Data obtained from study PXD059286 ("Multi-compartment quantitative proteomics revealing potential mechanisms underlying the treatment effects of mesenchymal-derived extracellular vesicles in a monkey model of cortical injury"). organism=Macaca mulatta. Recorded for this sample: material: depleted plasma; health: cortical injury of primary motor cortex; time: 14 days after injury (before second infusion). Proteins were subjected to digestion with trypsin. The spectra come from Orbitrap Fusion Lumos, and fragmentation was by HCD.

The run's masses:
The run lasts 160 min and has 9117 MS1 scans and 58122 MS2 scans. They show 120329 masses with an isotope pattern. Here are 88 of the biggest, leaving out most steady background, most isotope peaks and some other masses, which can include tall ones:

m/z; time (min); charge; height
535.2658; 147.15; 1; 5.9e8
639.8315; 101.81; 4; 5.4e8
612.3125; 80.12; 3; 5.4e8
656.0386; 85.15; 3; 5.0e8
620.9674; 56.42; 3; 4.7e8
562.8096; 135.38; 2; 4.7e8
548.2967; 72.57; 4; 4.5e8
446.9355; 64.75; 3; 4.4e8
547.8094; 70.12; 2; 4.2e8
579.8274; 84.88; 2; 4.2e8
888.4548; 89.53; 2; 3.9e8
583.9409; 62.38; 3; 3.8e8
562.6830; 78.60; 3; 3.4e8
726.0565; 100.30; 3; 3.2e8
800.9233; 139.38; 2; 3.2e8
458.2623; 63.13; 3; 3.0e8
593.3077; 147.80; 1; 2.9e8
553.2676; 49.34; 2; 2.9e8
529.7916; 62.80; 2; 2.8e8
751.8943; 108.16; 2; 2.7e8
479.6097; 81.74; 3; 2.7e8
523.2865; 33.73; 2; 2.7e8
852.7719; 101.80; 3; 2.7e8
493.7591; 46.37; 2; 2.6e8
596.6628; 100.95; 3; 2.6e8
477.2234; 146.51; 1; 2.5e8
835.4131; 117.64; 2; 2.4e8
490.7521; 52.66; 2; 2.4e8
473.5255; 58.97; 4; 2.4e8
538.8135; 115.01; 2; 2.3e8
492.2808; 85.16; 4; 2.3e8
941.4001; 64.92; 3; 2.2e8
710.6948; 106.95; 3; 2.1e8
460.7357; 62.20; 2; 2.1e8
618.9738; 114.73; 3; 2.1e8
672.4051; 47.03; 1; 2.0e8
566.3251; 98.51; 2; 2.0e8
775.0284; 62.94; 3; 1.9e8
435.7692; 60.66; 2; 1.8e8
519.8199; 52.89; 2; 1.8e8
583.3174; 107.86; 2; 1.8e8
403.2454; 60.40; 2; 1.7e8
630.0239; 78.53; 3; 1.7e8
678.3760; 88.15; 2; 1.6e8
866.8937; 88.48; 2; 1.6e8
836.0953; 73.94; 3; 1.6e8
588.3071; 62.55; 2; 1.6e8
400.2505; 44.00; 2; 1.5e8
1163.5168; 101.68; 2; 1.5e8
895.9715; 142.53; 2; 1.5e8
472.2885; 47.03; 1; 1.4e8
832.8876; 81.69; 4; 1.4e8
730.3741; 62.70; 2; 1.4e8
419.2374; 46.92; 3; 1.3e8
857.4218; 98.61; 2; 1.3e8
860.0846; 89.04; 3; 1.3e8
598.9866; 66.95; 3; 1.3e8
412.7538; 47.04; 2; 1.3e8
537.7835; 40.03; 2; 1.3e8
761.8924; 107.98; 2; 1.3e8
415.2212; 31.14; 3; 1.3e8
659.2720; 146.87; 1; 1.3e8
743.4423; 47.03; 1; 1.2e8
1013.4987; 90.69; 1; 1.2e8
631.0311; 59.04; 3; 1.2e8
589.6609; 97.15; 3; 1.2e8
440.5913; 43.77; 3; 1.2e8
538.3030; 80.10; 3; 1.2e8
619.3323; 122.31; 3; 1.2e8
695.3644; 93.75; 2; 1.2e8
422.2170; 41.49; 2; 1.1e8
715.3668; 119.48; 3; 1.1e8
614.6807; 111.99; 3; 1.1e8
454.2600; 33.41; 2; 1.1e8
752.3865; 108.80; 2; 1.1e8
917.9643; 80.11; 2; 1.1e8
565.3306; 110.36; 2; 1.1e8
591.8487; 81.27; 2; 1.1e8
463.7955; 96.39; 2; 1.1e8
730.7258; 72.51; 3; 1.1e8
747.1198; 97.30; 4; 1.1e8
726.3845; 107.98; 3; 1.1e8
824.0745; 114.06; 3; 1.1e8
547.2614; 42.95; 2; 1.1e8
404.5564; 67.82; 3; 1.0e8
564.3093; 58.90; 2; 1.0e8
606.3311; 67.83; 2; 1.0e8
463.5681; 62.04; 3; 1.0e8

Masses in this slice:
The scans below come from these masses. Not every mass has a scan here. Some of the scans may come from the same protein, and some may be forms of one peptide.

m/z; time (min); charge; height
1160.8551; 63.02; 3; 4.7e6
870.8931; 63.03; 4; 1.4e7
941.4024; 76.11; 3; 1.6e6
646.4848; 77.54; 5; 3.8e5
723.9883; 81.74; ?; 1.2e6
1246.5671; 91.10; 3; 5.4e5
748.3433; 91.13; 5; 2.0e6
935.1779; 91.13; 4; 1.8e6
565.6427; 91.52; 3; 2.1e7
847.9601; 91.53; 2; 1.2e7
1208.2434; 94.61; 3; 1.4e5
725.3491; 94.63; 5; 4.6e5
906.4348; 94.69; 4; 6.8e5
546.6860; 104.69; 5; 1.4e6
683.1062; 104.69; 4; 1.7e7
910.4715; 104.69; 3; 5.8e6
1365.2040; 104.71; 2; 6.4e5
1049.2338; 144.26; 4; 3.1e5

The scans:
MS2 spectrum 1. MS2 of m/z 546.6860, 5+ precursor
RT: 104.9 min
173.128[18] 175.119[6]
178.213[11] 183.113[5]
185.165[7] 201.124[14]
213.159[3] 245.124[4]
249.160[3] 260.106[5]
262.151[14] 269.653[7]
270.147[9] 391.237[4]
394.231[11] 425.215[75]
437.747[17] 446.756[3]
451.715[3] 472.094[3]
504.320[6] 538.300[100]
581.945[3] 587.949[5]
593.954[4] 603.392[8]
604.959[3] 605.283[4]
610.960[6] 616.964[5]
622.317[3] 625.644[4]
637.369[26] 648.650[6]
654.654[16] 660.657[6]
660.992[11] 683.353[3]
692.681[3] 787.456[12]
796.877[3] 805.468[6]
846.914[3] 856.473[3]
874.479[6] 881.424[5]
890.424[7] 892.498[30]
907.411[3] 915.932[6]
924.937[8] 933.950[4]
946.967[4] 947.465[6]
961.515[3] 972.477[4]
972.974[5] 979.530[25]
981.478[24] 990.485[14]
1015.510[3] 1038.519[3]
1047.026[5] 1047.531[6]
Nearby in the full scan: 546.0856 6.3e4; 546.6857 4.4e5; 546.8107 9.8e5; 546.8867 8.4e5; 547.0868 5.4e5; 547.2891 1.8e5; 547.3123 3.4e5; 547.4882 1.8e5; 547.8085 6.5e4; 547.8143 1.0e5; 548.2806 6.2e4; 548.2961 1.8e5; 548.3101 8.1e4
Top hit: VC(+57.02)KEFTHLGKEDFTSLSLVLYSR [high, 99%]
From: Vitamin D-binding protein (GC, G7MT44)
Assigned peaks: 173.13 internal SL-CO, 175.12 y1, 183.11 internal SL-H2O, 185.17 internal LV-CO, 201.12 internal SL, 213.16 internal LV, 245.12 y2-NH3, 260.11 b2, 262.15 y2, 269.65 y4++, 425.22 y3, 451.72 b7++, 538.30 y4, 593.95 b15+++, 637.37 y5, 660.66 b17+++, 660.99 b17+++ iso1, 846.91 b14++, 881.42 b15-H2O++, 890.42 b15++, 946.97 b16++, 947.47 b16++ iso1, 981.48 b17-H2O++, 990.49 b17++, 1015.51 b8, 1038.52 b18-NH3++, 1047.03 b18++, 1047.53 b18++ iso1

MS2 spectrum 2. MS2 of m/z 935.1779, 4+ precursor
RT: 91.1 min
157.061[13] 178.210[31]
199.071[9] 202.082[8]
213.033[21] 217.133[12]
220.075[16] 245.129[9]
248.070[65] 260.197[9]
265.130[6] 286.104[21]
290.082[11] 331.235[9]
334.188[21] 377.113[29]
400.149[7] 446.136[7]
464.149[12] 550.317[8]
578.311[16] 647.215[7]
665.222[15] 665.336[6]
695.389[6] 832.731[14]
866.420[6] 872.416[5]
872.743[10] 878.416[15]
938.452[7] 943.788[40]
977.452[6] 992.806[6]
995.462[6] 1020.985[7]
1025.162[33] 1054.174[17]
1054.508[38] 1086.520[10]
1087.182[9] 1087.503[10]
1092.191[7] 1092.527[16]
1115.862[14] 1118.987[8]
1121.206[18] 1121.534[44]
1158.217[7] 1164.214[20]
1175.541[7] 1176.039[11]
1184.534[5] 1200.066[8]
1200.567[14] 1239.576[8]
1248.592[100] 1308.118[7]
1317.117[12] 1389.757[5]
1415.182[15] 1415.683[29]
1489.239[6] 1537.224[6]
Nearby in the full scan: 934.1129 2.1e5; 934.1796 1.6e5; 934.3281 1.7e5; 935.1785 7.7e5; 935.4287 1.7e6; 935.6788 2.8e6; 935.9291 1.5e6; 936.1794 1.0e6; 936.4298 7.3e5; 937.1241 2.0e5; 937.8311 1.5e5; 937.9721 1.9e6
Top hit: SC(+57.02)ESNSPFPVHPGTAEC(+57.02)C(+57.02)TTEGLERKLC(+57.02)MAALK [fairly high, 90%]
From: Vitamin D-binding protein (GC, G7MT44)
Assigned peaks: 202.08 internal SN, 217.13 internal PF-CO, 220.08 a2, 245.13 internal PF, 248.07 b2, 260.20 y2, 290.08 internal C(+57.02)E, 331.24 y3, 334.19 internal PVH, 377.11 b3, 446.14 b4-H2O, 464.15 b4, 578.31 internal PFPVH, 647.22 b6-H2O, 665.22 b6, 695.39 y12++, 832.73 y22+++, 878.42 y23+++, 943.79 y25+++, 992.81 y26+++, 1020.99 y17++, 1025.16 y27+++, 1054.17 y28+++, 1054.51 y28+++ iso1, 1092.19 y29+++, 1092.53 y29+++ iso1, 1121.21 y30+++, 1121.53 y30+++ iso1, 1164.21 y31+++, 1200.07 y21++, 1200.57 y21++ iso1, 1239.58 y22-H2O++, 1248.59 y22++, 1308.12 y23-H2O++, 1317.12 y23++, 1389.76 y12, 1415.18 y25++, 1415.68 y25++ iso1

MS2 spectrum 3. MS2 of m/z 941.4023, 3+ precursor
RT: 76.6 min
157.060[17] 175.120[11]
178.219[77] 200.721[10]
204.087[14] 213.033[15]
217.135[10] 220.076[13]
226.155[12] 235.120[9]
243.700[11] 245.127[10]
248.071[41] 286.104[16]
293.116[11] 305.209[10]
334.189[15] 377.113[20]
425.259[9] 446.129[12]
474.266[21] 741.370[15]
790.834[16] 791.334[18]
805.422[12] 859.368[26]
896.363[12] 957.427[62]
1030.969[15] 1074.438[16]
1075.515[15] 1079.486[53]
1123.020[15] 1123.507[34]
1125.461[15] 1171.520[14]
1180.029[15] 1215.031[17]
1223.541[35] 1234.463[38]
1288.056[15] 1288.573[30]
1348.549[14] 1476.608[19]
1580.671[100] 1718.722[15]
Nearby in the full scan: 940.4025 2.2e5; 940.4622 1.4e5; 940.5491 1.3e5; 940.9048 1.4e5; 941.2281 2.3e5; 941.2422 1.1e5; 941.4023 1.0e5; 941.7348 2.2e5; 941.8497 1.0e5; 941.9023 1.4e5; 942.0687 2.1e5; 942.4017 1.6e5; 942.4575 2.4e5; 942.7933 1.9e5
Against scan 2, this peptide measures about 915.50 Da lighter. Shared peaks include scan 2's b2 and b3. Moved by the same mass, divided by the ion's charge: scan 2's y12 to 474.27 (y4 here), y22++ to 790.83 (y14++ here), y23++ to 859.37 (y15++ here), y25++ to 957.43 (y17++ here).
Top hit: SC(+57.02)ESNSPFPVHPGTAEC(+57.02)C(+57.02)TTEGLER [high, 99%]
From: Vitamin D-binding protein (GC, G7MT44)
Assigned peaks: 175.12 y1, 217.14 internal PF-CO, 220.08 a2, 235.12 internal HP, 245.13 internal PF, 248.07 b2, 334.19 internal PVH, 377.11 b3, 446.13 b4-H2O, 474.27 y4, 790.83 y14++, 791.33 y14++ iso1, 859.37 y15++, 957.43 y17++, 1030.97 y18++, 1079.49 y19++, 1123.02 y20++, 1125.46 y9, 1171.52 y21-NH3++, 1180.03 y21++, 1215.03 y22-NH3++, 1223.54 y22++, 1288.06 y23++, 1580.67 y14

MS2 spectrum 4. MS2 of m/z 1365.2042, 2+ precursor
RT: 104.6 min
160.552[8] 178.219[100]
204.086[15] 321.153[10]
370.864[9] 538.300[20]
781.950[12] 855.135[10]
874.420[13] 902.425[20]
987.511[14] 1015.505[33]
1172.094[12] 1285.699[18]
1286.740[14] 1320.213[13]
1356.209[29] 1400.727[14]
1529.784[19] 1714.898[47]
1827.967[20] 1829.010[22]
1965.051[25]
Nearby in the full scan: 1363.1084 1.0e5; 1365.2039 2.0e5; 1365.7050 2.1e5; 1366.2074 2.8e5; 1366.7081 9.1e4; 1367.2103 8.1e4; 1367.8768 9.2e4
Top hit: VC(+57.02)KEFTHLGKEDFTSLSLVLYSR [fairly high, 90%]
From: Vitamin D-binding protein (GC, G7MT44)
Assigned peaks: 538.30 y4, 874.42 a7, 902.43 b7, 987.51 a8, 1015.51 b8, 1285.70 y11, 1356.21 precursor-H2O++, 1400.73 y12, 1529.78 y13, 1714.90 y15, 1827.97 y16, 1965.05 y17

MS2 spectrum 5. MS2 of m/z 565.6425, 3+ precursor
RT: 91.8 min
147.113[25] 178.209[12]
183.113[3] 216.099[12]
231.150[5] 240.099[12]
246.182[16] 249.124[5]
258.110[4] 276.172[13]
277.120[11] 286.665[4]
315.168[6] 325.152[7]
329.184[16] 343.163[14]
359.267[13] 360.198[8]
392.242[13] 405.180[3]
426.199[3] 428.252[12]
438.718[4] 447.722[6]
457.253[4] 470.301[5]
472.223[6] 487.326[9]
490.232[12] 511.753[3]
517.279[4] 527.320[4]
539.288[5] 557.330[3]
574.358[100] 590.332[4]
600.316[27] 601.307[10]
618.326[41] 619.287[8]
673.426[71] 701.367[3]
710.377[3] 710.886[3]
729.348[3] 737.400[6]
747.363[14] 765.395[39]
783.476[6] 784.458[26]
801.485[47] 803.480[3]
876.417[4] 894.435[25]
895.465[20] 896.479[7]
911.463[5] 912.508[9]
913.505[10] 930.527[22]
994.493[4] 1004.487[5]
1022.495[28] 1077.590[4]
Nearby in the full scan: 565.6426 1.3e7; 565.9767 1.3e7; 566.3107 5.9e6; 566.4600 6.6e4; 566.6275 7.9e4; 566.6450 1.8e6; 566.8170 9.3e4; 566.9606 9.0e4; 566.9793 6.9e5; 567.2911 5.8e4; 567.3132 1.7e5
Top hit: KFPSGTFEQVSQLVK [high, 99%]
From: Vitamin D-binding protein (GC, G7MT44)
Assigned peaks: 147.11 y1, 216.10 internal SQ, 240.10 internal EQ-H2O, 246.18 y2, 249.12 internal TF, 258.11 internal EQ, 276.17 b2, 277.12 internal FE, 315.17 internal QVS, 329.18 internal SQL, 343.16 internal PSGT, 359.27 y3, 392.24 y7-H2O++, 405.18 internal FEQ, 428.25 internal VSQL, 438.72 b8-H2O++, 447.72 b8++, 457.25 y8-NH3++, 470.30 y4-NH3, 487.33 y4, 490.23 internal PSGTF, 511.75 b9++, 517.28 b5, 557.33 y5-NH3, 574.36 y5, 590.33 a6, 600.32 b6-H2O, 618.33 b6, 673.43 y6, 710.38 y13++, 737.40 a7, 765.40 b7, 783.48 y7-H2O, 784.46 y7-NH3, 801.49 y7, 894.44 b8, 913.51 y8-NH3, 930.53 y8, 1004.49 b9-H2O, 1022.50 b9, 1077.59 y9

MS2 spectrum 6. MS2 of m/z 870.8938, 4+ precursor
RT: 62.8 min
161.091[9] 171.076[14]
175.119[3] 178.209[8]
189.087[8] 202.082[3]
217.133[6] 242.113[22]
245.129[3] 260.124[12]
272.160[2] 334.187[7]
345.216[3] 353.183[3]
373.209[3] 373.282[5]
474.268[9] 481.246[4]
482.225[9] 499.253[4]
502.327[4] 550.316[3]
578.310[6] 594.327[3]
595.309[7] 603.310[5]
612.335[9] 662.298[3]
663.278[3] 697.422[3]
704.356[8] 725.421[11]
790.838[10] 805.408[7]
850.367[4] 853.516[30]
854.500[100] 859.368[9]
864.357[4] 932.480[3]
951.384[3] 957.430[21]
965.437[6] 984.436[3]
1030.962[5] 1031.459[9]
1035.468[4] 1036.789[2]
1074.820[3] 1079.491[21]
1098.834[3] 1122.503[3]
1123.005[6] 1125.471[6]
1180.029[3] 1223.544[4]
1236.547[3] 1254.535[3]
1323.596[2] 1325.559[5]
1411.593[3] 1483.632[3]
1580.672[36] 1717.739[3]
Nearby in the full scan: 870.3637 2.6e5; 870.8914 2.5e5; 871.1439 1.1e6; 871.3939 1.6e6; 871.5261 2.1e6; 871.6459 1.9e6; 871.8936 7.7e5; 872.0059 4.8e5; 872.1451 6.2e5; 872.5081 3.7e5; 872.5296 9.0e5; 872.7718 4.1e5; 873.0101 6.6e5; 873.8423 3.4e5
Relative to scan 3, this peptide measures about 658.36 Da heavier. Recurring here: that scan's y14++, y15++, y17++, y18++, y19++, y20++, y21++ and y22++.
Top hit: TSALSAKSC(+57.02)ESNSPFPVHPGTAEC(+57.02)C(+57.02)TTEGLER [high, 99%]
From: Vitamin D-binding protein (GC, G7MT44)
Assigned peaks: 161.09 a2, 171.08 b2-H2O, 175.12 y1, 189.09 b2, 202.08 internal SN, 217.13 internal PF-CO, 242.11 b3-H2O, 245.13 internal PF, 260.12 b3, 272.16 internal SAL, 334.19 internal PVH, 345.22 a4, 373.21 b4, 474.27 y4, 578.31 internal PFPVH, 603.31 y5, 662.30 b13++, 663.28 y11++, 704.36 y6, 790.84 y14++, 805.41 y7, 850.37 y15-H2O++, 859.37 y15++, 957.43 y17++, 965.44 y8, 1030.96 y18++, 1031.46 y18++ iso1, 1036.79 y28+++, 1079.49 y19++, 1122.50 b11, 1123.01 y20++, 1125.47 y9, 1180.03 y21++, 1223.54 y22++, 1236.55 b12, 1323.60 b13, 1325.56 y11, 1411.59 y25++, 1580.67 y14, 1717.74 y15

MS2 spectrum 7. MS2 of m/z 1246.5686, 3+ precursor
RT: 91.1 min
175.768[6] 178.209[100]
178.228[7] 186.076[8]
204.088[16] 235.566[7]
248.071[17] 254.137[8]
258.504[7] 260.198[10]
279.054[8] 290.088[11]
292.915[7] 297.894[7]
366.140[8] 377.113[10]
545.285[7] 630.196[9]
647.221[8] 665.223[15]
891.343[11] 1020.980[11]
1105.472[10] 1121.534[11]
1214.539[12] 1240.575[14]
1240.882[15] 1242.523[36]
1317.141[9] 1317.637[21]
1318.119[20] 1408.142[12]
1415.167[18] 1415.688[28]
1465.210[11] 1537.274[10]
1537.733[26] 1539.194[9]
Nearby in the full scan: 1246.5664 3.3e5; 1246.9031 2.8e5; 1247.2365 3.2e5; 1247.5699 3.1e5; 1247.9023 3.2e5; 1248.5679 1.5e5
Same neutral mass as scan 2, at another charge and at about the same time. Recurring here: scan 2's b2, b3, b6, y2, y17++, y23++ and y25++.
Top hit: SC(+57.02)ESNSPFPVHPGTAEC(+57.02)C(+57.02)TTEGLERKLC(+57.02)MAALK [fairly high, 90%]
From: Vitamin D-binding protein (GC, G7MT44)
Assigned peaks: 248.07 b2, 260.20 y2, 377.11 b3, 647.22 b6-H2O, 665.22 b6, 891.34 b8-H2O, 1020.98 y17++, 1105.47 b10, 1240.58 precursor-H2O+++, 1240.88 precursor-NH3+++, 1242.52 b11, 1317.14 y23++, 1317.64 y23++ iso1, 1415.17 y25++

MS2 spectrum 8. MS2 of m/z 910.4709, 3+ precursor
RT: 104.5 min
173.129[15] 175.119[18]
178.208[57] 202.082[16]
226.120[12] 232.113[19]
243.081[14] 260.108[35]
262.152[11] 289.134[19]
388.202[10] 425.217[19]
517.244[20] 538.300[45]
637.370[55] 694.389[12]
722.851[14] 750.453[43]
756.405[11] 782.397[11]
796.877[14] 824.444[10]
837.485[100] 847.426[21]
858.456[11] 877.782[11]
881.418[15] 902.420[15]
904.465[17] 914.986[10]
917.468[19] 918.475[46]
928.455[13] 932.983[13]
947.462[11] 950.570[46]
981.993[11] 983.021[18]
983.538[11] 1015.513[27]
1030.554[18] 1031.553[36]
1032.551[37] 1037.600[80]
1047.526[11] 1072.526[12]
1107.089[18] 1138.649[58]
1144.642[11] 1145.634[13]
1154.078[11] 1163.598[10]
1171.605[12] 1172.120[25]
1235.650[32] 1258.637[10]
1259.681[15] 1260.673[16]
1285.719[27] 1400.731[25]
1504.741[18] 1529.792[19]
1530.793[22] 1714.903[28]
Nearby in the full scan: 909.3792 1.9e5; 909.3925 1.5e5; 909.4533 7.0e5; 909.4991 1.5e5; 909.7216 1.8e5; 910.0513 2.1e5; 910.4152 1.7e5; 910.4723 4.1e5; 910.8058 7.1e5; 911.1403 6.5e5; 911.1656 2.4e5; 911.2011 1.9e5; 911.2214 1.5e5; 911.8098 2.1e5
Same neutral mass as scan 1, at another charge and at about the same time. Shared peaks include that scan's b2, b8, y1, y2, y3, y4 and y5.
Top hit: VC(+57.02)KEFTHLGKEDFTSLSLVLYSR [high, 99%]
From: Vitamin D-binding protein (GC, G7MT44)
Assigned peaks: 175.12 y1, 232.11 a2, 260.11 b2, 262.15 y2, 289.13 internal C(+57.02)K, 388.20 b3, 425.22 y3, 517.24 b4, 538.30 y4, 637.37 y5, 722.85 b12++, 750.45 y6, 837.49 y7, 881.42 b15-H2O++, 902.42 b7, 904.47 precursor-H2O+++, 950.57 y8, 983.02 y17++, 1015.51 b8, 1037.60 y9, 1072.53 b9, 1107.09 y19++, 1138.65 y10, 1171.61 y20++, 1235.65 y21++, 1285.72 y11, 1400.73 y12, 1529.79 y13, 1530.79 y13 iso1, 1714.90 y15

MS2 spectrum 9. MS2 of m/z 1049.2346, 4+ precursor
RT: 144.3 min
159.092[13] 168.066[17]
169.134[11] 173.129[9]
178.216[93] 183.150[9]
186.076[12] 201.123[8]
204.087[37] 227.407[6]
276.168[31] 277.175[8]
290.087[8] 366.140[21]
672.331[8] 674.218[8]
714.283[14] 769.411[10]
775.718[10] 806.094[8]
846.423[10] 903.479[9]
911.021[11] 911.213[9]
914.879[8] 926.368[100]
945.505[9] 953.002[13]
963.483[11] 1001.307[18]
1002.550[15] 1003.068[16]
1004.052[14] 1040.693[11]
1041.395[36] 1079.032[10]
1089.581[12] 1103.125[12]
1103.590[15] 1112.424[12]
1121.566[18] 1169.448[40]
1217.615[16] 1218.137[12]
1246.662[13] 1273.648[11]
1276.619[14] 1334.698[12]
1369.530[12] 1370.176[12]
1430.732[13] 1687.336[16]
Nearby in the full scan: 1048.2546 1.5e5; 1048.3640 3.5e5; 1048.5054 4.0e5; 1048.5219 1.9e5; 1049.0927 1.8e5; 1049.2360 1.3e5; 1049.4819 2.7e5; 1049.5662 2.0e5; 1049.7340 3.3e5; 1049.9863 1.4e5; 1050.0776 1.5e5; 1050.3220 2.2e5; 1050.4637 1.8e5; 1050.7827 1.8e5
Top hit: KFPSGTFEQVSQLVKEVVSLTEAC(+57.02)C(+57.02)AEGADPDC(+57.02)YDTR [fairly high, 90%]
From: Vitamin D-binding protein (GC, G7MT44)
Assigned peaks: 276.17 b2, 714.28 y5, 903.48 b16++, 926.37 y7, 953.00 b17++, 1002.55 b18++, 1041.40 y8, 1112.42 y9, 1121.57 b10, 1169.45 y10, 1369.53 y12

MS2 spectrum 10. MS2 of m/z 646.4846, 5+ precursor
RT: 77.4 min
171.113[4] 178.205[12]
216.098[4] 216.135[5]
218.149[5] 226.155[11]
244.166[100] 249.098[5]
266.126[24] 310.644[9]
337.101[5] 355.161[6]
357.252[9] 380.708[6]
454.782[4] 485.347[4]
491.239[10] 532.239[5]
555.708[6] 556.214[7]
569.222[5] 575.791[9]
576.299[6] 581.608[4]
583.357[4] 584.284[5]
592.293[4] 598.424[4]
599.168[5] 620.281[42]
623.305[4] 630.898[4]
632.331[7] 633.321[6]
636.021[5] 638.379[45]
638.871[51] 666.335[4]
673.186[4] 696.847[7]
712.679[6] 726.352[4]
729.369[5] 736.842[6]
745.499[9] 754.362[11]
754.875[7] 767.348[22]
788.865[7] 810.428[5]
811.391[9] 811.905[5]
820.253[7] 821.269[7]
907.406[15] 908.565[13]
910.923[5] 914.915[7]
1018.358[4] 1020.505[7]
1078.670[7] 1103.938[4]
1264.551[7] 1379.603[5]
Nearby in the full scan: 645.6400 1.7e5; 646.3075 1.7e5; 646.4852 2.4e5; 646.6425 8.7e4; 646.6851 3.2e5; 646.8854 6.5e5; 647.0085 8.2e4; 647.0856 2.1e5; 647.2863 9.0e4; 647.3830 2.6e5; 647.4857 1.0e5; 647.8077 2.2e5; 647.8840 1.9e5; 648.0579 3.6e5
Top hit: HQPQEFPTYVEPTNDEIC(+57.02)EAFRKDPK with an iron(III) ion in place of three protons (+52.911 Da); the site is not settled [low, 40%]
From: Vitamin D-binding protein (GC, G7MT44), if the peptide is right
Assigned peaks: 226.16 y2-H2O, 244.17 y2, 249.10 b2-NH3, 266.13 b2, 337.10 b5++, 491.24 b4, 575.79 y9++, 632.33 y10++, 673.19 b5, 696.85 y11++, 754.36 y12++, 811.39 y13++, 820.25 b6, 1018.36 b8

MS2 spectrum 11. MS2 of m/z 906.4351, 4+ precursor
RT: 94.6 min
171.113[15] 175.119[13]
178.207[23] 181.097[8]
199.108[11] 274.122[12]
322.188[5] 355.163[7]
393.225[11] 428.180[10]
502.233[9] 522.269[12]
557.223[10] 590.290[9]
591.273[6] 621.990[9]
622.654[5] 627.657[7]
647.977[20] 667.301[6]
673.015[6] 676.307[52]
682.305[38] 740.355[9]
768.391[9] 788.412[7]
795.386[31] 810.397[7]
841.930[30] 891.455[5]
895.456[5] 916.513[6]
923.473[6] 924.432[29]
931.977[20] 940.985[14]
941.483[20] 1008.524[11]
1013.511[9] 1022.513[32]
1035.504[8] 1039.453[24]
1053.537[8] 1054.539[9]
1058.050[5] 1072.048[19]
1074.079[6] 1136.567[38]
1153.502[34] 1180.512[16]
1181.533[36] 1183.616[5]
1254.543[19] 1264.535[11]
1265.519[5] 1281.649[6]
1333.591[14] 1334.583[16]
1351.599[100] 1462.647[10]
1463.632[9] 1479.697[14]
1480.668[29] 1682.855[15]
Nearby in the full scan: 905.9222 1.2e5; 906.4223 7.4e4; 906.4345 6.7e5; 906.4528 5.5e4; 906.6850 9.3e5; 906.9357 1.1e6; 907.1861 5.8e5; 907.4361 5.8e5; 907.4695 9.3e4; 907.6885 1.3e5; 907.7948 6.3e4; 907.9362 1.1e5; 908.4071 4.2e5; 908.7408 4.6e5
Top hit: KLC(+57.02)MAALKHQPQEFPTYVEPTNDEIC(+57.02)EAFR [high, 99%]
From: Vitamin D-binding protein (GC, G7MT44)
Assigned peaks: 171.11 internal PT-CO, 175.12 y1, 181.10 internal PT-H2O, 199.11 internal PT, 274.12 internal LC(+57.02), 322.19 y2, 355.16 internal PQE, 393.23 y3, 428.18 internal PTND, 502.23 internal PQEF, 522.27 y4, 557.22 internal PTNDE, 627.66 b16+++, 667.30 y11-H2O++, 676.31 y11++, 682.31 y5, 768.39 b13++, 788.41 b7, 795.39 y6, 841.93 b14++, 916.51 b8, 924.43 y7, 931.98 b16-H2O++, 940.99 b16++, 941.48 b16++ iso1, 1013.51 b17-H2O++, 1022.51 b17++, 1039.45 y8, 1072.05 b18++, 1136.57 b19++, 1153.50 y9, 1254.54 y10, 1333.59 y11-H2O, 1334.58 y11-NH3, 1351.60 y11, 1462.65 y12-H2O, 1682.86 b14

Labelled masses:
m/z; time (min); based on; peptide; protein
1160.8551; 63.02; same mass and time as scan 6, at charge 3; TSALSAKSC(+57.02)ESNSPFPVHPGTAEC(+57.02)C(+57.02)TTEGLER; Vitamin D-binding protein (G7MT44)
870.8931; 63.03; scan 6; TSALSAKSC(+57.02)ESNSPFPVHPGTAEC(+57.02)C(+57.02)TTEGLER; Vitamin D-binding protein (G7MT44)
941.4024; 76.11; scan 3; SC(+57.02)ESNSPFPVHPGTAEC(+57.02)C(+57.02)TTEGLER; Vitamin D-binding protein (G7MT44)
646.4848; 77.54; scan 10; HQPQEFPTYVEPTNDEIC(+57.02)EAFRKDPK with an iron(III) ion in place of three protons (+52.911 Da); the site is not settled (only a guess); Vitamin D-binding protein (G7MT44), if the peptide is right
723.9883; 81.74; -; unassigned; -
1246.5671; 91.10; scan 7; SC(+57.02)ESNSPFPVHPGTAEC(+57.02)C(+57.02)TTEGLERKLC(+57.02)MAALK; Vitamin D-binding protein (G7MT44)
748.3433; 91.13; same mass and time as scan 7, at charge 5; SC(+57.02)ESNSPFPVHPGTAEC(+57.02)C(+57.02)TTEGLERKLC(+57.02)MAALK; Vitamin D-binding protein (G7MT44)
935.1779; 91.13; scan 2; SC(+57.02)ESNSPFPVHPGTAEC(+57.02)C(+57.02)TTEGLERKLC(+57.02)MAALK; Vitamin D-binding protein (G7MT44)
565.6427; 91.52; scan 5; KFPSGTFEQVSQLVK; Vitamin D-binding protein (G7MT44)
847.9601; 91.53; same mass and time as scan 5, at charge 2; KFPSGTFEQVSQLVK; Vitamin D-binding protein (G7MT44)
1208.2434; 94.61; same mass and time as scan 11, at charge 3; KLC(+57.02)MAALKHQPQEFPTYVEPTNDEIC(+57.02)EAFR; Vitamin D-binding protein (G7MT44)
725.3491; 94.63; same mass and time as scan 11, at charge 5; KLC(+57.02)MAALKHQPQEFPTYVEPTNDEIC(+57.02)EAFR; Vitamin D-binding protein (G7MT44)
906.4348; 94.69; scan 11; KLC(+57.02)MAALKHQPQEFPTYVEPTNDEIC(+57.02)EAFR; Vitamin D-binding protein (G7MT44)
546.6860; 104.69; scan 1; VC(+57.02)KEFTHLGKEDFTSLSLVLYSR; Vitamin D-binding protein (G7MT44)
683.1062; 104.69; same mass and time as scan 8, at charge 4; VC(+57.02)KEFTHLGKEDFTSLSLVLYSR; Vitamin D-binding protein (G7MT44)
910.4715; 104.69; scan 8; VC(+57.02)KEFTHLGKEDFTSLSLVLYSR; Vitamin D-binding protein (G7MT44)
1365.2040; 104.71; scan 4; VC(+57.02)KEFTHLGKEDFTSLSLVLYSR; Vitamin D-binding protein (G7MT44)
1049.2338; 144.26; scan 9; KFPSGTFEQVSQLVKEVVSLTEAC(+57.02)C(+57.02)AEGADPDC(+57.02)YDTR; Vitamin D-binding protein (G7MT44)

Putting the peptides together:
- Scans 1, 2, 3, 4, 5, 6, 7, 8, 9 and 11: 7 peptides of Vitamin D-binding protein (GC, G7MT44). These scans cover residues 44-165 of its 490 residues. Scan 10 may belong here too.